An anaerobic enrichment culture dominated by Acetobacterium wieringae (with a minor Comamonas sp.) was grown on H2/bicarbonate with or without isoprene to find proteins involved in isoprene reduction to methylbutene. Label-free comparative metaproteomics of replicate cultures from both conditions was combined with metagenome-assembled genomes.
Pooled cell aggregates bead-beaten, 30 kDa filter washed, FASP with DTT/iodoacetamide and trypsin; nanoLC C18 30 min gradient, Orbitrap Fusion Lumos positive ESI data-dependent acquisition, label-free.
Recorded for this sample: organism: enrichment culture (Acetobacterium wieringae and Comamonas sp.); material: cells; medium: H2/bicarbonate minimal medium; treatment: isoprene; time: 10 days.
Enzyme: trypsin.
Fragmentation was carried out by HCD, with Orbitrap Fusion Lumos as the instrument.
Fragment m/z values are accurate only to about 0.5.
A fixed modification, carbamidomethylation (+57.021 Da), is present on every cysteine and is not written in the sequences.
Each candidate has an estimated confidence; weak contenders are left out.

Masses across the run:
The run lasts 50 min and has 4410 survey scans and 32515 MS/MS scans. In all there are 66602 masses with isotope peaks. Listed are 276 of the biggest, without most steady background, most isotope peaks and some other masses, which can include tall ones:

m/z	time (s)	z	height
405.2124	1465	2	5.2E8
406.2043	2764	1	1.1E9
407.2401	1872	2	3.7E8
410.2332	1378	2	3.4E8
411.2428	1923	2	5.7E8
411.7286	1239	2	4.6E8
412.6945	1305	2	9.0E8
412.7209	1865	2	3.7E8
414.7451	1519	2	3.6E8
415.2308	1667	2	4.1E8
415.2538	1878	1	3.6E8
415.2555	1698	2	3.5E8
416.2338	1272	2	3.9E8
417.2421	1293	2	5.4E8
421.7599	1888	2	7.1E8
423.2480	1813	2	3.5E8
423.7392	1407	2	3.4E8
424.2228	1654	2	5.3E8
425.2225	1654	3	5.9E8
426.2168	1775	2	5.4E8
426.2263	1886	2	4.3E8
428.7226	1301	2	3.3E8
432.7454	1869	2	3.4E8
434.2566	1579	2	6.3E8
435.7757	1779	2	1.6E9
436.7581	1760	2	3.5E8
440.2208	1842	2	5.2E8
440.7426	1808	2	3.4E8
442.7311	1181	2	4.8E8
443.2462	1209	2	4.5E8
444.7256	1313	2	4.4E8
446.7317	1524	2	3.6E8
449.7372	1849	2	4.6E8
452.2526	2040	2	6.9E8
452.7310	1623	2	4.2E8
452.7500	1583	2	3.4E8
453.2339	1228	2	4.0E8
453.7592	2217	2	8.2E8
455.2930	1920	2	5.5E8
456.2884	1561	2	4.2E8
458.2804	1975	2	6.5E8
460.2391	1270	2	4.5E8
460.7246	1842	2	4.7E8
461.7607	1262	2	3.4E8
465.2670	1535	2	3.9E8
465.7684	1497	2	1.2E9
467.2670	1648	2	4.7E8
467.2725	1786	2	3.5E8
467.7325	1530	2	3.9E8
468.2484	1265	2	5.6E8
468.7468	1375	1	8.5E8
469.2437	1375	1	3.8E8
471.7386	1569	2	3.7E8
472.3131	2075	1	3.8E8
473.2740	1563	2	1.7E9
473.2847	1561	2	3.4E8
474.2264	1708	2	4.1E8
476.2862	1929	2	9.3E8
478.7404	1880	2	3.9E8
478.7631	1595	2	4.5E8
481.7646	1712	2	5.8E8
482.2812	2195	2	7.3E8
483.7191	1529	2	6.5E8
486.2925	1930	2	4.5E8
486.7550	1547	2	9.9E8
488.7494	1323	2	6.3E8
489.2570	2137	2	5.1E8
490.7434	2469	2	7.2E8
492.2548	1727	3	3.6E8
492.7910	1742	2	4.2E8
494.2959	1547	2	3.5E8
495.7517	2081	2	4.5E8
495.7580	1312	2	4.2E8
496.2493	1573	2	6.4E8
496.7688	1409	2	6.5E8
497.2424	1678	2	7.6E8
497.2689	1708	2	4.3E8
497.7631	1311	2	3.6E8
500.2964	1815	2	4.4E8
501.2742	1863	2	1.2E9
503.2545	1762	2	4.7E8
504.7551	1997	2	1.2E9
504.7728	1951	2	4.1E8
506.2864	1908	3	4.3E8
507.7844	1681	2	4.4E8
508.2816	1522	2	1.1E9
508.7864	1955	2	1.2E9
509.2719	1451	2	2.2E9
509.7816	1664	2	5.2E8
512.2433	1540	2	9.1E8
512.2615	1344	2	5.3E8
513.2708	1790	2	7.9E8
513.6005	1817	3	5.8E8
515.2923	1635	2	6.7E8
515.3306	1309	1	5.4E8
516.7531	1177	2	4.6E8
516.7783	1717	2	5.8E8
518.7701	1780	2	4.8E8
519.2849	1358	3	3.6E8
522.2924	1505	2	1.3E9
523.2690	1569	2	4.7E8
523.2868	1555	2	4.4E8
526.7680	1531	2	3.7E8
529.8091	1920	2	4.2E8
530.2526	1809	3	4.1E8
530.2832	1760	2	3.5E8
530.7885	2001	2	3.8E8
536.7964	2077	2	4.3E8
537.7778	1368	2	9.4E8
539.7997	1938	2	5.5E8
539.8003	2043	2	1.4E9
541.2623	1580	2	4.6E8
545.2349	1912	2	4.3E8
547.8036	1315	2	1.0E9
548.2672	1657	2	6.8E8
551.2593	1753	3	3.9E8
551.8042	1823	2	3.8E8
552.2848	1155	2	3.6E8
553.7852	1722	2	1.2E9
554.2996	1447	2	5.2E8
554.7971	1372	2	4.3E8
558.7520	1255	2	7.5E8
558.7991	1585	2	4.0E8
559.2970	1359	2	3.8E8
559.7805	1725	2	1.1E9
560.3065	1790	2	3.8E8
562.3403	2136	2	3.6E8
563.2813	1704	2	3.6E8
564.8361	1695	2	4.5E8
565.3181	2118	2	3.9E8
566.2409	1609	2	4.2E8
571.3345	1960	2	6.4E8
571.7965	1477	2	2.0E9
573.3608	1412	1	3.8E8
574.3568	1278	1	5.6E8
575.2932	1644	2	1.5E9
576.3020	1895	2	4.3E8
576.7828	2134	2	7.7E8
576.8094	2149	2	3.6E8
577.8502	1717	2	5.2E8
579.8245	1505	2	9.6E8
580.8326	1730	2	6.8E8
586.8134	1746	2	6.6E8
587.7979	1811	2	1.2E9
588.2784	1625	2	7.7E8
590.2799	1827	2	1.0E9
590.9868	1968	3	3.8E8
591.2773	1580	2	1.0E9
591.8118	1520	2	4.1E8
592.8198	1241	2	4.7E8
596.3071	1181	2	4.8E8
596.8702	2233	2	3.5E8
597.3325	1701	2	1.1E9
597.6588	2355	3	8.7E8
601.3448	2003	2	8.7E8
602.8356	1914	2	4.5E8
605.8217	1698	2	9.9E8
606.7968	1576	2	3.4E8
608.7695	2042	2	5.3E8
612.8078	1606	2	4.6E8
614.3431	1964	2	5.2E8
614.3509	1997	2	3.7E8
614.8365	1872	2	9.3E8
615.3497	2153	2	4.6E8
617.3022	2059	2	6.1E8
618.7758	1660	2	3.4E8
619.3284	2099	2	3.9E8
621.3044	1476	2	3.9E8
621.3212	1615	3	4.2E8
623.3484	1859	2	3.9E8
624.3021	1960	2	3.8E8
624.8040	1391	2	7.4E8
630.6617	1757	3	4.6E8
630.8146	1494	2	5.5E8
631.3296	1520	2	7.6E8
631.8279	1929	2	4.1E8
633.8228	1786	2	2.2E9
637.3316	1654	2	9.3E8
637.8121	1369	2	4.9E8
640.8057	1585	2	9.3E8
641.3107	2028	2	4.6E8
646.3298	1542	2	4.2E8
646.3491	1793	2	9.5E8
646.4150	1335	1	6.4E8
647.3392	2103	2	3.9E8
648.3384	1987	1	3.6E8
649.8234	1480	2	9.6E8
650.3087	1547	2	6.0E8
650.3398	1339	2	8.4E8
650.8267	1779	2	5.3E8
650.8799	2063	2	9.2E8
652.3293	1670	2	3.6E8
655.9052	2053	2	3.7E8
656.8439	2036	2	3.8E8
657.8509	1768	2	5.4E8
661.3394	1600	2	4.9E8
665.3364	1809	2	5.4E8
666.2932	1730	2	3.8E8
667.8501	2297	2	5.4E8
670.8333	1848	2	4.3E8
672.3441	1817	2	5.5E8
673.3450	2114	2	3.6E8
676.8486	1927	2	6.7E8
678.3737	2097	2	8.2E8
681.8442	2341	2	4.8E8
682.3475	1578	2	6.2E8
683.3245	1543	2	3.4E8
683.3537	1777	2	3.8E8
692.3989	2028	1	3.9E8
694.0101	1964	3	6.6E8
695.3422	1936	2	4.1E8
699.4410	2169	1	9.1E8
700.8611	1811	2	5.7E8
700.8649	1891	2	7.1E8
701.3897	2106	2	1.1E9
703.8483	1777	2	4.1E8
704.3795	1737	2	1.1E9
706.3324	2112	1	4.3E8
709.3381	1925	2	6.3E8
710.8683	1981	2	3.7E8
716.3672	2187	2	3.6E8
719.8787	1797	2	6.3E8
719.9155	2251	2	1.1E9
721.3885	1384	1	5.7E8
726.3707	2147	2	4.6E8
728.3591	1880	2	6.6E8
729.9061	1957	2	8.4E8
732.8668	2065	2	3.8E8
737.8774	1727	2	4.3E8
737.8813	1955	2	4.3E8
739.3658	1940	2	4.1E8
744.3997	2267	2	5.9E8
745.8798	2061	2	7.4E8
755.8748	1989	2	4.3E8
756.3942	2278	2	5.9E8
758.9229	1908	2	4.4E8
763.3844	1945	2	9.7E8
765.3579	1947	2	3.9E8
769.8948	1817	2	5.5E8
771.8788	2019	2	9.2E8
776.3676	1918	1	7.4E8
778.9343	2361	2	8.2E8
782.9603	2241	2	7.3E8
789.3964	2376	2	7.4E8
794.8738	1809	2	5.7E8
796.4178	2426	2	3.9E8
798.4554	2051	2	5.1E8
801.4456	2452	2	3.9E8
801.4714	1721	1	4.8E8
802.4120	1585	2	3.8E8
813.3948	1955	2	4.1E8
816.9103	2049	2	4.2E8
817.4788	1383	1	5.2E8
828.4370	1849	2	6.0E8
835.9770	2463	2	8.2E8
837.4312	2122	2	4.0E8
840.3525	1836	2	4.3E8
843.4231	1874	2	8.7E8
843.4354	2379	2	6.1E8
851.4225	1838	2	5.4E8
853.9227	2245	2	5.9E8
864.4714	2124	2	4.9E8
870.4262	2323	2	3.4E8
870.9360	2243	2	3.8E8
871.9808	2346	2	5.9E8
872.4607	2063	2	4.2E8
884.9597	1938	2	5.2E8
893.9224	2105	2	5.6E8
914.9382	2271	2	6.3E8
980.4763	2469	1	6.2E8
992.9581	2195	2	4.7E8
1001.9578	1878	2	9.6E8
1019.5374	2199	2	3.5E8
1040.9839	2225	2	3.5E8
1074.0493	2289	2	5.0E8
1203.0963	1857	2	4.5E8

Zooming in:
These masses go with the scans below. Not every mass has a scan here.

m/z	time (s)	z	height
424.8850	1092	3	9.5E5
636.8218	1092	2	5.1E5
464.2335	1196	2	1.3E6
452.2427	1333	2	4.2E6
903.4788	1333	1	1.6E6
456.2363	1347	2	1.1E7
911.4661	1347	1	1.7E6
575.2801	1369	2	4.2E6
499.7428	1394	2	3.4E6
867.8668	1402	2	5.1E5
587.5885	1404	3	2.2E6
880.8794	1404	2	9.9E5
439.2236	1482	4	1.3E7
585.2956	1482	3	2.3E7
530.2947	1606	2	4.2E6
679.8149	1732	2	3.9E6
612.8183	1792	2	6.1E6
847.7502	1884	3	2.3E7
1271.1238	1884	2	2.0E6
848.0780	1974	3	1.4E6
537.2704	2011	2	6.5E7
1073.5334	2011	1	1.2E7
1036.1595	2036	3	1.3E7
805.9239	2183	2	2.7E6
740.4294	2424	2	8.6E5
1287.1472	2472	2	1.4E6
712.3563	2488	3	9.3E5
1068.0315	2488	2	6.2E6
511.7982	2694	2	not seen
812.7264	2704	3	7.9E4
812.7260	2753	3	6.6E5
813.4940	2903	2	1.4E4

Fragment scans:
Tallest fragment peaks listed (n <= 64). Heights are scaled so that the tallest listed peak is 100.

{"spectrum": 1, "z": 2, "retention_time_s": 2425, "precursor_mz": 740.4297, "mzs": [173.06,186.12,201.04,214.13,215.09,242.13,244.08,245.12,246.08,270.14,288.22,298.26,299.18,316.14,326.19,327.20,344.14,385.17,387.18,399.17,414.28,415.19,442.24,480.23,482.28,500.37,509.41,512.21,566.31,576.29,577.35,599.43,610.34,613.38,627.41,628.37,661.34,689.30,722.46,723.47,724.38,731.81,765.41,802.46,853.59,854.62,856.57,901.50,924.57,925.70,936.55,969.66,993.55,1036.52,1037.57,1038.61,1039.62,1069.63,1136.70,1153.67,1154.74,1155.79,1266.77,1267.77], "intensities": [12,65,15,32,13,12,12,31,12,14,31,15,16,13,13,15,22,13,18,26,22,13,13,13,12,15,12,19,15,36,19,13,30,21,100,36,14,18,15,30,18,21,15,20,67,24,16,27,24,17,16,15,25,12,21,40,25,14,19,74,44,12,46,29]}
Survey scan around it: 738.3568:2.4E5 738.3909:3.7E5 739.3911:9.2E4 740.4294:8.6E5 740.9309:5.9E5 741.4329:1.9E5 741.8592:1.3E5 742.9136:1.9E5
Hits:
1. NVIDNAILPLEIR, confident, 99%
Assigned peaks: 627.41: y5, 1153.67: y10, 853.59: y7, 186.12: a2, 1266.77: y11, 1154.74: y10 13C, 1038.61: y9, 628.37: y5 13C, 214.13: b2, 288.22: y2, 610.34: b6-NH3 or y5-NH3, 723.47: y6-NH3 or b7-NH3, 1267.77: y11 13C, 1039.62: y9 13C, 854.62: y7 13C, 924.57: y8, 414.28: a4, 925.70: y8 13C, 299.18: a3, 722.46: y6-H2O or b7-H2O, 327.20: b3, 270.14: y2-H2O, 442.24: b4

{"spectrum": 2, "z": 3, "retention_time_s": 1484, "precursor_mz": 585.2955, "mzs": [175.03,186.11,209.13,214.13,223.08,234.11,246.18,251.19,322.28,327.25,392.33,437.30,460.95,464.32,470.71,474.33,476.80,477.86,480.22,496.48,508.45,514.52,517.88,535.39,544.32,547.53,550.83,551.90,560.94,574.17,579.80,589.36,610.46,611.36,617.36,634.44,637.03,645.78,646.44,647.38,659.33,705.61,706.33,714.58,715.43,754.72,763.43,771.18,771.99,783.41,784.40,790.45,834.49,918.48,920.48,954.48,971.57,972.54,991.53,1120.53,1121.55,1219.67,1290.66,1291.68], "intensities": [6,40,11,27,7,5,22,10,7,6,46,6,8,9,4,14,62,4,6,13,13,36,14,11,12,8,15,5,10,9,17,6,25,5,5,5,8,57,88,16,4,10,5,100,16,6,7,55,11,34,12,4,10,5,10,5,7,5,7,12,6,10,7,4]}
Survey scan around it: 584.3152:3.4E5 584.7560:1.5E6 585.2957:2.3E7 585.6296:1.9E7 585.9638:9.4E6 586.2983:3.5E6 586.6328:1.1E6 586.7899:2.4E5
Hits:
1. NVIHAVEAHHGDVEAR, confident, 99%
Assigned peaks: 714.58: y13 2+, 476.80: y13 3+, 645.78: y12 2+, 771.18: y14 2+, 392.33: y7 2+, 186.11: a2, 514.52: y14 3+, 783.41: y7, 214.13: b2, 610.46: y11 2+, 246.18: y2, 474.33: y4, 496.48: y9 2+, 784.40: y7 13C, 1120.53: y10, 535.39: b5, 920.48: y8, 834.49: b8, 1219.67: y11, 560.94: y10 2+, 464.32: b4, 460.95: y8 2+, 637.03: y12-H2O 2+, 971.57: b9, 991.53: y9, 763.43: b7, 1290.66: y12, 327.25: b3, 175.03: y1, 589.36: y5, 1121.55: y10 13C, 954.48: b9-NH3, 617.36: b6-NH3, 634.44: b6, 972.54: b9 13C, 790.45: b15 2+, 1291.68: y12 13C

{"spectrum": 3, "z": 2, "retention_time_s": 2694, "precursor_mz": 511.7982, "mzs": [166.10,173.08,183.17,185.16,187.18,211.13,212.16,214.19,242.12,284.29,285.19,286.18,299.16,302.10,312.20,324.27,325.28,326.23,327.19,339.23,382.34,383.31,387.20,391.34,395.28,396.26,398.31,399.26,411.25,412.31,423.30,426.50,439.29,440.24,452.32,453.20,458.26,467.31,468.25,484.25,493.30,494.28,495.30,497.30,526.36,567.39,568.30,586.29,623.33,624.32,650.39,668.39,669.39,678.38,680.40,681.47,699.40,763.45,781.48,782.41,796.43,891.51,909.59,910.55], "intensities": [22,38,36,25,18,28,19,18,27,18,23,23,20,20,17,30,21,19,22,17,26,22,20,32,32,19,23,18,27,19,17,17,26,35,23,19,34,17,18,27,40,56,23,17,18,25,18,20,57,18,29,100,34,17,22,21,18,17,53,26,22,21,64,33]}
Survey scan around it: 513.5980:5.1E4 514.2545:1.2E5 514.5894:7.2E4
Hits: no reliable match

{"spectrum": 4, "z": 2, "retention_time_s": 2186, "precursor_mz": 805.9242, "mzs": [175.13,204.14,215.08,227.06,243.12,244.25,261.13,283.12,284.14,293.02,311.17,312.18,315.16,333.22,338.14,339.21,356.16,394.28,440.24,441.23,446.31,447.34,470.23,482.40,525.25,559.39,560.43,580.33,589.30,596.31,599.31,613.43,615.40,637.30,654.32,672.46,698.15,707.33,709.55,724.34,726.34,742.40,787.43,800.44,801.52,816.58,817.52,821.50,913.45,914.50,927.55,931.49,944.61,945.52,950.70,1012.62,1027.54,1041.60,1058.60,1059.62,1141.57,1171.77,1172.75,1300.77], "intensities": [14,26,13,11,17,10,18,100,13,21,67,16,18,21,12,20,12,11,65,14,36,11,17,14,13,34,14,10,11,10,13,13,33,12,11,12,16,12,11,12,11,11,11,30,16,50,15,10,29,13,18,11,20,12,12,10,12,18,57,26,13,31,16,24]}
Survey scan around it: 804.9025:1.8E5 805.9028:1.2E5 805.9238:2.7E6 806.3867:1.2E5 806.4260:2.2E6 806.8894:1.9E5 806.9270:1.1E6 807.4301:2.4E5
Hits:
1. FYEINQGSILLEGK, confident, 99%
Assigned peaks: 283.12: a2, 311.17: b2, 440.24: b3, 1058.60: y10, 816.58: y8, 446.31: y4, 559.39: y5, 1171.77: y11, 204.14: y2, 1059.62: y10 13C, 1300.77: y12, 333.22: y3, 944.61: y9, 1041.60: y10-NH3, 927.55: y9-NH3, 1172.75: y11 13C, 817.52: y8 13C, 441.23: b3 13C, 560.43: y5 13C, 525.25: a4, 945.52: y9 13C, 672.46: y6, 447.34: y4 13C

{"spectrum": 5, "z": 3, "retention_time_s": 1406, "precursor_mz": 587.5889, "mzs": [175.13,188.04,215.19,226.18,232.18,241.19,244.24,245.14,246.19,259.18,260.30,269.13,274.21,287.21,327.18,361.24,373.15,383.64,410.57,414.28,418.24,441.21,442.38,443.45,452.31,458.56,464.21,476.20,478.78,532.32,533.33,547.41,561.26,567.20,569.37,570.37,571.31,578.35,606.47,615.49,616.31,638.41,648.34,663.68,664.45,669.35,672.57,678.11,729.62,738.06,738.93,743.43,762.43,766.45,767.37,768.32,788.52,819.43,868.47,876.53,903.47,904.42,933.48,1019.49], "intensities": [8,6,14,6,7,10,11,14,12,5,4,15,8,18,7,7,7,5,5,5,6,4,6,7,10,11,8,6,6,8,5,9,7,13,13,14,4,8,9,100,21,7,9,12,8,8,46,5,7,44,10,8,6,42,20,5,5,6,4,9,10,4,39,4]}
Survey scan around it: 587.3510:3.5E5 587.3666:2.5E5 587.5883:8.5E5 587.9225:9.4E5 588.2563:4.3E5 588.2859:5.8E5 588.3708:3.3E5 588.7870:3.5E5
Hits:
1. [+43.0058]-GSVMNPNDHPHGGGEGR, probable, 85%
2. none of these, unlikely, 15%
Assigned peaks: 615.49: y12 2+ or b11 2+, 672.57: y13 2+ or b13 2+, 738.06: y14 2+, 766.45: y8, 767.37: y8 13C, 287.21: b3, 269.13: b3-H2O, 215.19: y2-NH3, 567.20: y11 2+, 452.31: y9 2+, 903.47: y9, 606.47: b11-H2O 2+ or y12-H2O 2+, 669.35: y7, 175.13: y1, 743.43: b7, 361.24: y3, 232.18: y2, 188.04: b2, 259.18: a3, 383.64: y8 2+, 904.42: y9 13C

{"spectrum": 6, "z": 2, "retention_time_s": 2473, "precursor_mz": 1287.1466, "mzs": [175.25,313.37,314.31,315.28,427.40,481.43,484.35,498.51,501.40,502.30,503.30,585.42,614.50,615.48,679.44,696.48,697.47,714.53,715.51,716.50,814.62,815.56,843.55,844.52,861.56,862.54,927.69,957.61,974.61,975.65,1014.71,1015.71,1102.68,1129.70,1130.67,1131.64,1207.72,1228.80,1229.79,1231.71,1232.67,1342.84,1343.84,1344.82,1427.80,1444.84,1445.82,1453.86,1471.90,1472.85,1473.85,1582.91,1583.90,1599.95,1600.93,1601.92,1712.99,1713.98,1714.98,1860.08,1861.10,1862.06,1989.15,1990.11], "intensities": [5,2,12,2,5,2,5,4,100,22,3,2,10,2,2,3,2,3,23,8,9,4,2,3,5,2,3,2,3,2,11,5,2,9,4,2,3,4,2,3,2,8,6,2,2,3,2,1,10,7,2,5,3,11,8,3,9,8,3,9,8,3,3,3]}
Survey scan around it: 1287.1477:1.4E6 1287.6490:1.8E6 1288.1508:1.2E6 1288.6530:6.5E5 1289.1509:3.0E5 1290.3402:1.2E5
Hits:
1. NAQIASEFLQENVDSLVTIPNDR, confident, 99%
Assigned peaks: 501.40: y4, 715.51: y6, 502.30: y4 13C, 314.31: b3, 1599.95: y14, 1014.71: y9, 1471.90: y13, 614.50: y5, 1860.08: y16, 814.62: y7, 1129.70: y10, 1712.99: y15, 1342.84: y12, 1600.93: y14 13C, 1861.10: y16 13C, 716.50: y6 13C, 1713.98: y15 13C, 1472.85: y13 13C, 1343.84: y12 13C, 861.56: b8, 427.40: b4, 484.35: y4-NH3, 1582.91: y14-NH3, 175.25: y1, 1015.71: y9 13C, 498.51: b5, 1228.80: y11, 815.56: y7 13C, 1583.90: y14-NH3 13C, 844.52: b8-NH3, 1990.11: y17 13C, 1444.84: b13, 1989.15: y17, 974.61: b9, 714.53: b7, 696.48: b7-H2O, 927.69: y8, 1231.71: b11, 615.48: y5 13C, 1445.82: b13 13C, 957.61: b9-NH3, 1229.79: y11 13C, 481.43: b5-NH3, 843.55: b8-H2O, 862.54: b8 13C, 585.42: b6, 975.65: b9 13C, 1102.68: b10, 1232.67: b11 13C, 1427.80: b13-NH3, 1453.86: y13-H2O

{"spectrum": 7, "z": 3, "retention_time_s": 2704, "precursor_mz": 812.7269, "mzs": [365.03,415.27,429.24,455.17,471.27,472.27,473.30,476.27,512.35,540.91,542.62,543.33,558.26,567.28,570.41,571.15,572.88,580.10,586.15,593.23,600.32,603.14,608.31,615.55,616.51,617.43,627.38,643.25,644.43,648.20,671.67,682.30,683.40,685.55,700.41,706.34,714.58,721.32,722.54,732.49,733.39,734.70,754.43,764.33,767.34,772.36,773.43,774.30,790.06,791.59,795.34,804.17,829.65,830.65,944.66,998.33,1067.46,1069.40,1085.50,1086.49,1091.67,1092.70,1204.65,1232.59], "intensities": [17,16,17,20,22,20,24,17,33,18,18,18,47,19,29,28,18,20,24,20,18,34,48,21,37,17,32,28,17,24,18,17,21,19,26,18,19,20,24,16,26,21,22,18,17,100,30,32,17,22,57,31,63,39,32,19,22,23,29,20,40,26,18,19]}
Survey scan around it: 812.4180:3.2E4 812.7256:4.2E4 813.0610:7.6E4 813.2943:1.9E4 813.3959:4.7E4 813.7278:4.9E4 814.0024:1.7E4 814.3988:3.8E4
Hits:
1. GMEHGMEPTDM[+15.9949]LFDPLFLVIK, confident, 99%
Assigned peaks: 772.36: b7, 829.65: y7, 795.34: b14-H2O 2+, 1091.67: y9, 830.65: y7 13C, 603.14: y10 2+, 512.35: b5, 944.66: y8, 804.17: b14 2+, 773.43: b7 13C, 1085.50: b10, 643.25: b6, 1092.70: y9 13C, 1067.46: b10-H2O, 455.17: b4, 1086.49: b10 13C, 714.58: y6-H2O, 1232.59: b11, 543.33: b10 2+, 732.49: y6

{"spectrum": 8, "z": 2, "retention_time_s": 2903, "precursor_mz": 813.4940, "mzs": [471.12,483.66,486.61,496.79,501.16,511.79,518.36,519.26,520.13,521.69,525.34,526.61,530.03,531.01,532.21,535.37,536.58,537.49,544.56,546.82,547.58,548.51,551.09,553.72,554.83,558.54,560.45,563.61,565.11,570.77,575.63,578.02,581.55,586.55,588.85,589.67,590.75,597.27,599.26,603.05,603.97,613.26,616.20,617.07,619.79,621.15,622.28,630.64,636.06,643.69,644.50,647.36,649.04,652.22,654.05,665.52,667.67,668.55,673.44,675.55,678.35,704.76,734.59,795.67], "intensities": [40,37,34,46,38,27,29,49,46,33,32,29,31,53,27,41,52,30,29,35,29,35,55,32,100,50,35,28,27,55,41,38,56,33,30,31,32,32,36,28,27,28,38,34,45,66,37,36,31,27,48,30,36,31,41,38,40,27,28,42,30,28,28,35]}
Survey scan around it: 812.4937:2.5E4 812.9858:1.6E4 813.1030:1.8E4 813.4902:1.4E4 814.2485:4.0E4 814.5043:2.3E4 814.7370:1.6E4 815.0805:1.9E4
Hits: not identified

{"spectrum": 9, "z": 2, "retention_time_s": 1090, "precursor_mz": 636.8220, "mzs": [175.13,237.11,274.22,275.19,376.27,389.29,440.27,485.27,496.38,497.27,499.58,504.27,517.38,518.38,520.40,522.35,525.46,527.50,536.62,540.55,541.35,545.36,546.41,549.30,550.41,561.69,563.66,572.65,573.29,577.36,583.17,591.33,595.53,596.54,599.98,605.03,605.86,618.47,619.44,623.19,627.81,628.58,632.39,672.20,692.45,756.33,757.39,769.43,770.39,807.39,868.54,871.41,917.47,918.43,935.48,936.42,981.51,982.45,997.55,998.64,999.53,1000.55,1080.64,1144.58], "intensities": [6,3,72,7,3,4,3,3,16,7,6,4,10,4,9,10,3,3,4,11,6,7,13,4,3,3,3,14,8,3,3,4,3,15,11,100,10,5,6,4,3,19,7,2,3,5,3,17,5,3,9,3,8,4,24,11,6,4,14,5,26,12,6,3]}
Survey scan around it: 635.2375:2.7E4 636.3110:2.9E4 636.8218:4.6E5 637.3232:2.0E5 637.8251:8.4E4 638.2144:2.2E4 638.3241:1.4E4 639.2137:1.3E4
Hits:
1. KM[+15.9949]EVHDKDVR, confident, 99%
Assigned peaks: 274.22: y2, 999.53: b8, 769.43: y6, 997.55: y8, 1000.55: b8 13C, 517.38: y4, 868.54: y7, 632.39: y5, 981.51: b8-H2O, 175.13: y1, 1080.64: b9-H2O, 998.64: y8 13C, 770.39: y6 13C, 756.33: b6, 518.38: y4 13C, 504.27: b4, 389.29: y3, 1144.58: y9, 757.39: b6 13C

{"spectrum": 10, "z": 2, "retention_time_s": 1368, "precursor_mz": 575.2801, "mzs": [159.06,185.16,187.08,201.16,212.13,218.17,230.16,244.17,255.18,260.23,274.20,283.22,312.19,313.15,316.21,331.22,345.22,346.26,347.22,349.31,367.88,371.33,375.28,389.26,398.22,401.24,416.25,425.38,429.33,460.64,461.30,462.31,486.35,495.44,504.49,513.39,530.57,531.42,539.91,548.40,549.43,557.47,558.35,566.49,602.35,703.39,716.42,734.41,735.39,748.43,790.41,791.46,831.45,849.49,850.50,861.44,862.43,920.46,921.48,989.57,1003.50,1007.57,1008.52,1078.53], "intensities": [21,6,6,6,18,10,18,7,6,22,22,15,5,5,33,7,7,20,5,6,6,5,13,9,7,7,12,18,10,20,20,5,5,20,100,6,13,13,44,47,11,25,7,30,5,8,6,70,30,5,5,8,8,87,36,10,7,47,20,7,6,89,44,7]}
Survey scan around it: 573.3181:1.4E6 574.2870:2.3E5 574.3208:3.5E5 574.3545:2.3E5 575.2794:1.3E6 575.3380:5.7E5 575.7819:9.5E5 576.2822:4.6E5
Hits:
1. AASADWSDKAK, confident, 99%
Assigned peaks: 504.49: y9 2+, 1007.57: y9, 849.49: y7, 734.41: y6, 920.46: y8, 548.40: y5, 539.91: y10 2+, 1008.52: y9 13C, 850.50: y7 13C, 735.39: y6 13C, 566.49: prec-H2O 2+, 159.06: Imm-W, 495.44: y9-H2O 2+, 461.30: y4, 346.26: y3, 921.48: y8 13C, 212.13: b3-H2O, 230.16: b3, 425.38: y7 2+, 283.22: b4-H2O, 416.25: b5, 549.43: y5 13C, 218.17: y2, 831.45: y7-H2O, 1078.53: y10, 398.22: b5-H2O, 989.57: y9-H2O, 1003.50: b10, 716.42: y6-H2O, 367.88: y6 2+, 201.16: y2-NH3, 462.31: y4 13C, 602.35: b6

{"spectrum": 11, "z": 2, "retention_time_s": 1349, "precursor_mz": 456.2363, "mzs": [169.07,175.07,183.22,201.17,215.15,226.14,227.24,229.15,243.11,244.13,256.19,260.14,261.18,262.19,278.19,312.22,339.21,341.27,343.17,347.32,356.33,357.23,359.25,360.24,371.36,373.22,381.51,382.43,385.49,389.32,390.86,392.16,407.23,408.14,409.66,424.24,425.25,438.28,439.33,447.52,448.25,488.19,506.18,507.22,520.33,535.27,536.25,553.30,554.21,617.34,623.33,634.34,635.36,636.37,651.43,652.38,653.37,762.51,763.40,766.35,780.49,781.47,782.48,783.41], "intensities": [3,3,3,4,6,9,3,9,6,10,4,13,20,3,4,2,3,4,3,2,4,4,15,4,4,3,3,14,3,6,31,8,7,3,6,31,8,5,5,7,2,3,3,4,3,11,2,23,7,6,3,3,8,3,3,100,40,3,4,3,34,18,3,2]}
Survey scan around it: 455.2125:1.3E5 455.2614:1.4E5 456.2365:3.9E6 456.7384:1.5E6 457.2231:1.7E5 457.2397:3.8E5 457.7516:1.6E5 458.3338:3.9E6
Hits:
1. MKVEYNK, confident, 99%
Assigned peaks: 652.38: y5, 653.37: y5 13C, 780.49: y6, 390.86: y6 2+, 424.24: y3, 553.30: y4, 261.18: y2, 781.47: y6 13C, 359.25: b3, 260.14: b2, 535.27: y4-H2O, 244.13: y2-NH3, 425.25: y3 13C, 635.36: y5-NH3, 407.23: y3-NH3, 554.21: y4 13C, 763.40: y6-NH3, 341.27: b3-H2O, 360.24: b3 13C, 488.19: b4, 651.43: b5, 762.51: y6-H2O, 636.37: y5-NH3 13C

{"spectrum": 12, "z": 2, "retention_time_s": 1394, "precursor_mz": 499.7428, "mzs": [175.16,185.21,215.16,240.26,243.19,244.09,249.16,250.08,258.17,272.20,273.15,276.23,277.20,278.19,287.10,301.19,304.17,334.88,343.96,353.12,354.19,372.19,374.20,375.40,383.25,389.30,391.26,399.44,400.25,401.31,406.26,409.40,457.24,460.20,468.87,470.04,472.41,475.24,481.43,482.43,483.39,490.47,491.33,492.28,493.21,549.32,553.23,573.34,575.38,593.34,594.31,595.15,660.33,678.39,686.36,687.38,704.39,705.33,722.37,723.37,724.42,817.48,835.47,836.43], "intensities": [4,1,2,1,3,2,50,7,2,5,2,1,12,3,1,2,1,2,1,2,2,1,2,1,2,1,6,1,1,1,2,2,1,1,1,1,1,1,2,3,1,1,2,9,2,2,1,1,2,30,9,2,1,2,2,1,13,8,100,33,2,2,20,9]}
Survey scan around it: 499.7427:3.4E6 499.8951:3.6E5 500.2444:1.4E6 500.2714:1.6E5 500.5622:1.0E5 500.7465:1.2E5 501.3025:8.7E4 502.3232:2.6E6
Hits:
1. YLETTSER, confident, 99%
Assigned peaks: 722.37: y6, 249.16: a2, 723.37: y6 13C, 593.34: y5, 835.47: y7, 704.39: y6-H2O, 277.20: b2, 836.43: y7 13C, 594.31: y5 13C, 492.28: y4, 391.26: y3, 175.16: y1, 493.21: y4 13C

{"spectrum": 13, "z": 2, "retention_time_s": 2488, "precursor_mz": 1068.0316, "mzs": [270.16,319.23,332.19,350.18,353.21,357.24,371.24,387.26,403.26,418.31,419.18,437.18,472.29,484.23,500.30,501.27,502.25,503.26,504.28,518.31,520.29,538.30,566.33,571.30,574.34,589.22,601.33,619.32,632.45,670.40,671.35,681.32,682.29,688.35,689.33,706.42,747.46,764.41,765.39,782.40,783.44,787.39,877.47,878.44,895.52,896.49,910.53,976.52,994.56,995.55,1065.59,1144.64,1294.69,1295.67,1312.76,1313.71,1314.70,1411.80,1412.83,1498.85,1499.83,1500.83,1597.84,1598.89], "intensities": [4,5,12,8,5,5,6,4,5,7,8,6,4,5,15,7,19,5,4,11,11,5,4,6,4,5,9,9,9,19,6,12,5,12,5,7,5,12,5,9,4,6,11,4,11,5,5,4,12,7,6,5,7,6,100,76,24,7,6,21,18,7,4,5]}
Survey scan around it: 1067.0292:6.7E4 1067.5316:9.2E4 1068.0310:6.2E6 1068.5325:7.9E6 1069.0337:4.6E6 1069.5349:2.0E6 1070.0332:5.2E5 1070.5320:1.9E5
Hits:
1. DSFSTVSVPASFYDTIVATK, confident, 99%
Assigned peaks: 1312.76: y12, 1313.71: y12 13C, 1498.85: y14, 1499.83: y14 13C, 332.19: b3-H2O, 520.29: b5-H2O, 632.45: y6, 619.32: b6-H2O, 350.18: b3, 419.18: b4-H2O, 1294.69: y12-H2O, 1411.80: y13, 418.31: y4, 1412.83: y13 13C, 437.18: b4, 747.46: y7, 1144.64: y10, 1598.89: y15 13C, 910.53: y8, 538.30: b5, 319.23: y3, 1597.84: y15

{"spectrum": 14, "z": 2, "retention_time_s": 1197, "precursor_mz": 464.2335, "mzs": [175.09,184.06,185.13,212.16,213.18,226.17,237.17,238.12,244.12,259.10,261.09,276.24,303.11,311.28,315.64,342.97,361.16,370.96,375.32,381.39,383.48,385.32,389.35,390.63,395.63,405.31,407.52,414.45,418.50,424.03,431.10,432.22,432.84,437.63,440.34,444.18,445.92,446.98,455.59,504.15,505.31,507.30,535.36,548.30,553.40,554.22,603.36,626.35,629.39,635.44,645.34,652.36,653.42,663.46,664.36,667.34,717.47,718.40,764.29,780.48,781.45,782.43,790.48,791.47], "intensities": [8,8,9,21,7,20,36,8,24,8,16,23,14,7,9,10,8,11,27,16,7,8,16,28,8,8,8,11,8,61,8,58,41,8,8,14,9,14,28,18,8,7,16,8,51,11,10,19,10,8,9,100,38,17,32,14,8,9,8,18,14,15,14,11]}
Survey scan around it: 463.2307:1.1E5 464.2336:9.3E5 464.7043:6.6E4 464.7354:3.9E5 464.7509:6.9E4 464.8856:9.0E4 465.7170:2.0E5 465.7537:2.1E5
Compared with scan 11, this peptide measures about 15.99 Da heavier. Recurring here: that scan's y2, y3, y4, y5 and y6. Shifted by that mass: scan 11's b2 to 276.24, b3 to 375.32, b4 to 504.15, b5 to 667.34.
Hits:
1. M[+15.9949]KVEYNK, confident, 99%
Assigned peaks: 652.36: y5, 424.03: y3, 553.40: y4, 653.42: y5 13C, 455.59: prec-H2O 2+, 375.32: b3, 276.24: b2, 780.48: y6, 504.15: b4, 261.09: y2, 667.34: b5, 554.22: y4 13C, 764.29: b6-NH3, 259.10: b2-NH3

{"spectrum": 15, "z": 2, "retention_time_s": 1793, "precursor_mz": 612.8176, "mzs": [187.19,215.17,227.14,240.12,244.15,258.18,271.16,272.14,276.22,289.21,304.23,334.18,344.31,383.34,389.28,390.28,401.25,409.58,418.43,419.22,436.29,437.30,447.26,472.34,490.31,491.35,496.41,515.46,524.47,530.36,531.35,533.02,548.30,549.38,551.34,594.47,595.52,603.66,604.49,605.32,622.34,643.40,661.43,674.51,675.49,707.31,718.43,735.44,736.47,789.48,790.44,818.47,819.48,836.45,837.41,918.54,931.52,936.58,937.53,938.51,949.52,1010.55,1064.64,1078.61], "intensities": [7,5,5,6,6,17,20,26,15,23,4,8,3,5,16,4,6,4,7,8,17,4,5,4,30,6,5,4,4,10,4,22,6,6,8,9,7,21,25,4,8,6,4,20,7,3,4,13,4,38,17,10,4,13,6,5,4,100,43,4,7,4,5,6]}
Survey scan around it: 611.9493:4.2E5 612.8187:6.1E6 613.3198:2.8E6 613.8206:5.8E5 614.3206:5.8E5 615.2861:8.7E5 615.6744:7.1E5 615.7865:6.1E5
Hits:
1. CKFDAITLEK, confident, 99%
Assigned peaks: 936.58: y8, 937.53: y8 13C, 789.48: y7, 490.31: y4, 272.14: b2-NH3, 289.21: b2, 533.02: y9 2+, 271.16: b2-H2O, 674.51: y6, 790.44: y7 13C, 258.18: y2-H2O, 436.29: b3, 389.28: y3, 276.22: y2, 836.45: b7, 735.44: b6, 818.47: b7-H2O, 419.22: b3-NH3, 551.34: b4, 622.34: b5, 949.52: b8, 675.49: y6 13C, 1078.61: b9, 837.41: b7 13C, 491.35: y4 13C, 918.54: y8-H2O, 1064.64: y9, 736.47: b6 13C, 390.28: y3 13C, 931.52: b8-H2O, 437.30: b3 13C, 718.43: b6-NH3, 472.34: y4-H2O

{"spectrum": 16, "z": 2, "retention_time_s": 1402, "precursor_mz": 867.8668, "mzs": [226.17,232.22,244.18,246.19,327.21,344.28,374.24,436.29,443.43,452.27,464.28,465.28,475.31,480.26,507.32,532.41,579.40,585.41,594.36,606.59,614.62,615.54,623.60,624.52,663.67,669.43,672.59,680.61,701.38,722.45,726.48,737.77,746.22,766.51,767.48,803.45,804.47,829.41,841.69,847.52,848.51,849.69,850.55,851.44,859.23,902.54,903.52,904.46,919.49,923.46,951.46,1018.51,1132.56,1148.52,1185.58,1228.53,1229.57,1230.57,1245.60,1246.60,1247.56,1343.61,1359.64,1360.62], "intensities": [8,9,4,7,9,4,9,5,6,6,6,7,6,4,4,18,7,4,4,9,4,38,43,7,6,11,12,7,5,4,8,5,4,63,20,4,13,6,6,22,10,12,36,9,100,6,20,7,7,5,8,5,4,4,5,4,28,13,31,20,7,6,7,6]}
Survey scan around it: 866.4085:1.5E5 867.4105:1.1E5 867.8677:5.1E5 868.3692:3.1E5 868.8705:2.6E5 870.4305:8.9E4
Relative to scan 5, the neutral mass is about 26.03 Da lighter. The peaks in common include scan 5's y2, y7, y8, y9 and y9 2+.
Hits:
1. GSVM[+15.9949]N[+0.9840]PNDHPHGGGEGR, likely, 65%
2. GSVM[+15.9949]NPN[+0.9840]DHPHGGGEGR, unlikely, 25%
Assigned peaks (first sequence): 859.23: prec-H2O 2+, 766.51: y8, 615.54: y12 2+, 1229.57: y12, 767.48: y8 13C, 903.52: y9, 532.41: y6, 1230.57: y12 13C, 804.47: a8, 669.43: y7, 232.22: y2, 606.59: y12-H2O 2+, 374.24: b4-NH3, 951.46: b9-H2O, 226.17: b3-H2O, 904.46: y9 13C, 452.27: y9 2+, 475.31: y5, 1018.51: y10, 1185.58: b11-H2O, 244.18: b3, 1132.56: y11, 585.41: b6-H2O, 344.28: y3-NH3

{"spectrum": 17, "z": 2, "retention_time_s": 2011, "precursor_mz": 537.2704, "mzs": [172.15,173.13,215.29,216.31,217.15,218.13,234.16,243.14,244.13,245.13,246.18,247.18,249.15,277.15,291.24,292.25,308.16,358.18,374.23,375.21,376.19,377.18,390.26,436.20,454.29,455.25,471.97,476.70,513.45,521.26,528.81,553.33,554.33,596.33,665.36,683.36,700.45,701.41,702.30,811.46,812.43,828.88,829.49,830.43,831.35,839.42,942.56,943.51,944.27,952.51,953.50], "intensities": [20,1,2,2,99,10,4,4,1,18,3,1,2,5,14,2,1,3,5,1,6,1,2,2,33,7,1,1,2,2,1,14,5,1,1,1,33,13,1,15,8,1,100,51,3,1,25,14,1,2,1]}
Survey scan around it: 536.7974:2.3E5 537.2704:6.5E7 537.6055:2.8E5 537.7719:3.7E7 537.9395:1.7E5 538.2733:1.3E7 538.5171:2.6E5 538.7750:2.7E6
Hits:
1. MIEFVYGSK, confident, 99%
Assigned peaks: 829.49: y7, 217.15: a2, 830.43: y7 13C, 700.45: y6, 454.29: y4, 942.56: y8, 245.13: b2, 811.46: y7-H2O, 291.24: y3, 553.33: y5, 943.51: y8 13C, 701.41: y6 13C, 455.25: y4 13C, 374.23: b3, 554.33: y5 13C, 277.15: y5 2+, 234.16: y2, 216.31: y2-H2O, 521.26: b4, 436.20: y4-H2O, 375.21: b3 13C

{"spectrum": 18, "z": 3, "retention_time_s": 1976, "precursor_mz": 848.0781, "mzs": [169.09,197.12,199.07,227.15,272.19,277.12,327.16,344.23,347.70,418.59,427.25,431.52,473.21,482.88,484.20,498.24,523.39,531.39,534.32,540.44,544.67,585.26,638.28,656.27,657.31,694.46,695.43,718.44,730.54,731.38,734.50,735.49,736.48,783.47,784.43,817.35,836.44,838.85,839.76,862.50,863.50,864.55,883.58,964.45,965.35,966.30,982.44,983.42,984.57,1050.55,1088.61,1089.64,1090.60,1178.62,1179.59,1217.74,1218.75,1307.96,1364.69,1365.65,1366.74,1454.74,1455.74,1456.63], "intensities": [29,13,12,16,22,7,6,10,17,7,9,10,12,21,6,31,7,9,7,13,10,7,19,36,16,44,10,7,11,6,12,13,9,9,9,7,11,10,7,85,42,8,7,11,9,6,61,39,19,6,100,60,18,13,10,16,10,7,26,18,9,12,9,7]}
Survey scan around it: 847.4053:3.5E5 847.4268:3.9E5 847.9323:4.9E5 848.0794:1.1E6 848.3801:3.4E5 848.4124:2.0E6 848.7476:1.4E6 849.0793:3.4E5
Hits:
1. N[+0.9840]SGSHTAPTQPVFEPEPAPVPEPR, probable, 95%
Assigned peaks: 1088.61: y10, 862.50: y8, 982.44: b10, 1089.64: y10 13C, 694.46: y6, 863.50: y8 13C, 983.42: b10 13C, 656.27: b7, 498.24: y4, 1364.69: y12, 272.19: y2, 638.28: b7-H2O, 1365.65: y12 13C, 347.70: y6 2+, 1217.74: y11, 657.31: b7 13C, 540.44: b11 2+, 1178.62: b12, 1454.74: b14, 964.45: b10-H2O or b19-H2O 2+, 695.43: y6 13C, 1218.75: y11 13C, 1179.59: b12 13C, 1455.74: b14 13C, 585.26: b6, 484.20: b5

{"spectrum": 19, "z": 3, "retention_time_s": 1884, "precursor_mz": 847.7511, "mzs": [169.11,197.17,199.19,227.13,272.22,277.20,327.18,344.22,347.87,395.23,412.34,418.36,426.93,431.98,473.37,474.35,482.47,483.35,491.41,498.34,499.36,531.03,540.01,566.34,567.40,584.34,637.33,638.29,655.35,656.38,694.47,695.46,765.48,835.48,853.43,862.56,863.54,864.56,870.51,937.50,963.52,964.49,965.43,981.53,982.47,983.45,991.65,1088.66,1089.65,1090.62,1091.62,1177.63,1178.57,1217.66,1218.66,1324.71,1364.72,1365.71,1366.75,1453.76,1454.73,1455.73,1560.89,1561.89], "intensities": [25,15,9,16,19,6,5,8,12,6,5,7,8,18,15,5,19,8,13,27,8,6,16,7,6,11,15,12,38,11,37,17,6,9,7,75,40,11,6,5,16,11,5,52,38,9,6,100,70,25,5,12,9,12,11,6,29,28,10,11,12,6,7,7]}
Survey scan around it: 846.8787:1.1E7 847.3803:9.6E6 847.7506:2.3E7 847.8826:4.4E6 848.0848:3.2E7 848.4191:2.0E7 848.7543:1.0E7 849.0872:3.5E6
Relative to scan 18, this peptide measures about 0.98 Da lighter. The peaks in common include scan 18's y2, y4, y6, y6 2+, y8, y10, y11 and y12.
Hits:
1. NSGSHTAPTQPVFEPEPAPVPEPR, confident, 99%
Assigned peaks: 1088.66: y10, 862.56: y8, 1089.65: y10 13C, 981.53: b10, 863.54: y8 13C, 655.35: b7, 982.47: b10 13C, 694.47: y6, 1364.72: y12, 1365.71: y12 13C, 498.34: y4, 272.22: y2, 431.98: y8 2+, 695.46: y6 13C, 963.52: b10-H2O, 540.01: b11 2+, 637.33: b7-H2O, 491.41: b10 2+, 347.87: y6 2+, 1217.66: y11, 1454.73: b14 13C, 1177.63: b12, 1218.66: y11 13C, 656.38: b7 13C, 1453.76: b14, 584.34: b6, 1178.57: b12 13C, 835.48: b9-H2O, 499.36: y4 13C, 1560.89: y14, 1561.89: y14 13C, 853.43: b9, 566.34: b6-H2O, 991.65: y9, 765.48: y7, 1324.71: b13

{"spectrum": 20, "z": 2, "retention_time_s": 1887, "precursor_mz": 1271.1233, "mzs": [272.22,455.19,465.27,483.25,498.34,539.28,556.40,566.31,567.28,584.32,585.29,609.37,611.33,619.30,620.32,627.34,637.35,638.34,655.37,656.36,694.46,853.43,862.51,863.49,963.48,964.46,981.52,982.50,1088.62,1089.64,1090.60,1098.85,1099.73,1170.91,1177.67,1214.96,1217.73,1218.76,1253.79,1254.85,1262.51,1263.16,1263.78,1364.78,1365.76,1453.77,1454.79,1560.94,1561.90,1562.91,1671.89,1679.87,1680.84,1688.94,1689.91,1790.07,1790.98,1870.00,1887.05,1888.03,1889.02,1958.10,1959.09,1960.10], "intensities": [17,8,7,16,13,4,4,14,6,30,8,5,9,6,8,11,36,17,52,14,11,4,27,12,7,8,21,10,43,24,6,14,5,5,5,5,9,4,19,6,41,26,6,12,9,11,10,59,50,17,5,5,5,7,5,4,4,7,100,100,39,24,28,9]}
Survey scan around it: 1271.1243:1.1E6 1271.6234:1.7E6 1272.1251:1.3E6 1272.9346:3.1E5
The same neutral mass as scan 19, in a different charge state and at about the same time. Shared peaks include that scan's y2, y4, y6, y8, y10, y11, y12 and y14.
Hits:
1. NSGSHTAPTQPVFEPEPAPVPEPR, confident, 99%
Assigned peaks: 1888.03: y17 13C, 1887.05: y17, 1560.94: y14, 655.37: b7, 1561.90: y14 13C, 1088.62: y10, 1262.51: prec-H2O 2+, 637.35: b7-H2O, 584.32: b6, 1959.09: y18 13C, 862.51: y8, 1089.64: y10 13C, 1958.10: y18, 981.52: b10, 272.22: y2, 483.25: b5, 1098.85: y20 2+, 566.31: b6-H2O, 656.36: b7 13C, 498.34: y4, 863.49: y8 13C, 1364.78: y12, 1453.77: b14, 627.34: a7, 694.46: y6, 982.50: b10 13C, 1454.79: b14 13C, 1365.76: y12 13C, 1217.73: y11, 964.46: b10-NH3, 455.19: a5, 585.29: b6 13C, 963.48: b10-H2O, 1870.00: y17-NH3, 1688.94: y15, 465.27: b5-H2O, 1679.87: b16, 1689.91: y15 13C, 1177.67: b12, 1671.89: y15-NH3, 1680.84: b16 13C, 1170.91: y22 2+, 1790.07: y16, 1218.76: y11 13C, 556.40: a6, 853.43: b9, 1790.98: y16 13C

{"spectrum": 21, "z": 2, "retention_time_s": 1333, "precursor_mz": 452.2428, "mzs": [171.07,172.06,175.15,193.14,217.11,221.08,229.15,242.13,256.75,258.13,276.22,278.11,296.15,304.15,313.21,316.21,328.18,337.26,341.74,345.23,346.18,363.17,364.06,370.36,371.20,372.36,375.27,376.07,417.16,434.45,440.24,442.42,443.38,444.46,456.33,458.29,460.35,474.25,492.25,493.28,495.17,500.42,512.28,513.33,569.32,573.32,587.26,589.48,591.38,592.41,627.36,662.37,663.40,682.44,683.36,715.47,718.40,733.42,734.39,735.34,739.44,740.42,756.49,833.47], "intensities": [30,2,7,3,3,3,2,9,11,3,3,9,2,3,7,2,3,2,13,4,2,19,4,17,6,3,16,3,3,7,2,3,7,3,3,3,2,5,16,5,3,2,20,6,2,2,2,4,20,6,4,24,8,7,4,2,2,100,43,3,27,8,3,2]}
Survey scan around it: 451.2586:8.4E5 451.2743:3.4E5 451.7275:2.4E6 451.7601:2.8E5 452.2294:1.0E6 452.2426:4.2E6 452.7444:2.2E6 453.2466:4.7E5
Hits:
1. AVAAVESEK, confident, 99%
Assigned peaks: 733.42: y7, 734.39: y7 13C, 171.07: b2, 739.44: b8-H2O, 662.37: y6, 591.38: y5, 363.17: y3, 492.25: y4, 242.13: b3, 663.40: y6 13C, 740.42: b8-H2O 13C, 313.21: b4, 592.41: y5 13C, 474.25: y4-H2O, 493.28: y4 13C, 364.06: y3 13C, 345.23: y3-H2O, 258.13: y2-H2O, 276.22: y2, 715.47: y7-H2O, 573.32: y5-H2O

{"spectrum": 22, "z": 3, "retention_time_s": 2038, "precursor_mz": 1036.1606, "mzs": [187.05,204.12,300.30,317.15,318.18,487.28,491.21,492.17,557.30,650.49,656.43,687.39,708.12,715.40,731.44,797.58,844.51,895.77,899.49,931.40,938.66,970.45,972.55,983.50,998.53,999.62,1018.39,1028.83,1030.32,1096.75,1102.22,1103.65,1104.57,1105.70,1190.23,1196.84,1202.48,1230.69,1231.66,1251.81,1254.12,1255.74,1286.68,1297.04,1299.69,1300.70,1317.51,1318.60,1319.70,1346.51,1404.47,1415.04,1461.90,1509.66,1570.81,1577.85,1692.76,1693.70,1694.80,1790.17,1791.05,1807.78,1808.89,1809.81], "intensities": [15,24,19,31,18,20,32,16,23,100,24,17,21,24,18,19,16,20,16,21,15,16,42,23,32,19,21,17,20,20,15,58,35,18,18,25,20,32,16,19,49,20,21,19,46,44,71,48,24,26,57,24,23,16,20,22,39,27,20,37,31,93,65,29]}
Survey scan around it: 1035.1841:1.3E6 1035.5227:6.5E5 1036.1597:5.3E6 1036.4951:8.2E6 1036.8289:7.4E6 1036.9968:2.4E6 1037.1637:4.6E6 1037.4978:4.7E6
Hits:
1. DAISESDRNNQSPYDDPVMKEDIAVLGK, confident, 99%
Assigned peaks: 650.49: y12 2+, 1807.78: b16, 1317.51: b12, 1808.89: b16 13C, 1103.65: y10, 1404.47: y25 2+, 1254.12: b22 2+, 1318.60: b12 13C, 1299.69: y12, 1300.70: y12 13C, 972.55: y9, 1692.76: y15 or b15, 1790.17: y16, 1104.57: y10 13C, 1230.69: b11, 1791.05: y16 13C, 317.15: y3, 1346.51: b24 2+, 1196.84: b21 2+, 204.12: y2, 715.40: y7, 1577.85: b14, 708.12: y13 2+ or b13 2+, 487.28: y5, 1030.32: prec-H2O 3+, 1202.48: y11 or a11, 300.30: b3, 970.45: b9-H2O, 844.51: y8, 1231.66: b11 13C, 1102.22: b10, 187.05: b2

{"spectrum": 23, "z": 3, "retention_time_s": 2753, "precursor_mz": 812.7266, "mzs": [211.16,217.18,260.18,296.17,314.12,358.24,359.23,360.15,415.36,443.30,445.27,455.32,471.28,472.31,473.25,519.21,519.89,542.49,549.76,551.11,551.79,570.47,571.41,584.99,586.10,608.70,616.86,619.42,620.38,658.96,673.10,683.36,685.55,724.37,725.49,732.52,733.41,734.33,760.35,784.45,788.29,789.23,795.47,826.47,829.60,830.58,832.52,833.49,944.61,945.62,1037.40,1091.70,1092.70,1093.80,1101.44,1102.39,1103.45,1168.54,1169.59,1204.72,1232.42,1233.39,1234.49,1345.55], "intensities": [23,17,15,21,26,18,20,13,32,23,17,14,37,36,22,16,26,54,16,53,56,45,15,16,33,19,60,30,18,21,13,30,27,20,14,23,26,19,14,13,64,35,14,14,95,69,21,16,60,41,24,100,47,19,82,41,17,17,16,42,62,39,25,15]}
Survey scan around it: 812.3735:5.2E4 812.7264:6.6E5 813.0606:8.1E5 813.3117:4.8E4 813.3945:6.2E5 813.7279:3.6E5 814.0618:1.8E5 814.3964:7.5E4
The same precursor as scan 7. A modification may sit on another residue here, which would move the fragments between the two sites. Shared peaks include that scan's b11, y6, y7, y8 and y9.
Hits:
1. GM[+15.9949]EHGMEPTDMLFDPLFLVIK, likely, 65%
2. GMEHGM[+15.9949]EPTDMLFDPLFLVIK, unlikely, 35%
Assigned peaks (first sequence): 1091.70: y9, 829.60: y7, 1101.44: b10, 788.29: b7, 1232.42: b11, 944.61: y8, 616.86: b11 2+, 551.11: b10 2+, 1092.70: y9 13C, 1204.72: y10, 945.62: y8 13C, 1102.39: b10 13C, 1233.39: b11 13C, 471.28: b4, 789.23: b7 13C, 415.36: y7 2+, 619.42: y5, 443.30: b8 2+, 732.52: y6, 359.23: y3, 260.18: y2, 1345.55: b12, 795.47: b14-H2O 2+, 455.32: y4-NH3

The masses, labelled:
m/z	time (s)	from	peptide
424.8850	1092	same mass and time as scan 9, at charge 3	KM[+15.9949]EVHDKDVR
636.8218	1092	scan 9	KM[+15.9949]EVHDKDVR
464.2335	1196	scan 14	M[+15.9949]KVEYNK
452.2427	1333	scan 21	AVAAVESEK
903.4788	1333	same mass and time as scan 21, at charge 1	AVAAVESEK
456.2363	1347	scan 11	MKVEYNK
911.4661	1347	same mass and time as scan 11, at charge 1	MKVEYNK
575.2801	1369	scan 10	AASADWSDKAK
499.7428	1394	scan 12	YLETTSER
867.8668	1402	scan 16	GSVM[+15.9949]N[+0.9840]PNDHPHGGGEGR (site uncertain)
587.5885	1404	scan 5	[+43.0058]-GSVMNPNDHPHGGGEGR
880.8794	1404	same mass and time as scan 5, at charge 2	[+43.0058]-GSVMNPNDHPHGGGEGR
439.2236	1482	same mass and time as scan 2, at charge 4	NVIHAVEAHHGDVEAR
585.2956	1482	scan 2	NVIHAVEAHHGDVEAR
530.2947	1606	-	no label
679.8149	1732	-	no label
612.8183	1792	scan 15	CKFDAITLEK
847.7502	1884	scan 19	NSGSHTAPTQPVFEPEPAPVPEPR
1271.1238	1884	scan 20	NSGSHTAPTQPVFEPEPAPVPEPR
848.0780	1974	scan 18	N[+0.9840]SGSHTAPTQPVFEPEPAPVPEPR
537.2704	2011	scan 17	MIEFVYGSK
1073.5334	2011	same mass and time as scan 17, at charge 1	MIEFVYGSK
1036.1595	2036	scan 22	DAISESDRNNQSPYDDPVMKEDIAVLGK
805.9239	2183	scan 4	FYEINQGSILLEGK
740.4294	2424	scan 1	NVIDNAILPLEIR
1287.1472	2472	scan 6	NAQIASEFLQENVDSLVTIPNDR
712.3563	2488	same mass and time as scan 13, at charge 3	DSFSTVSVPASFYDTIVATK
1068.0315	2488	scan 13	DSFSTVSVPASFYDTIVATK
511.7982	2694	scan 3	no label
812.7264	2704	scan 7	GMEHGMEPTDM[+15.9949]LFDPLFLVIK
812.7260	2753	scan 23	GM[+15.9949]EHGMEPTDMLFDPLFLVIK (site uncertain)
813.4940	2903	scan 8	no label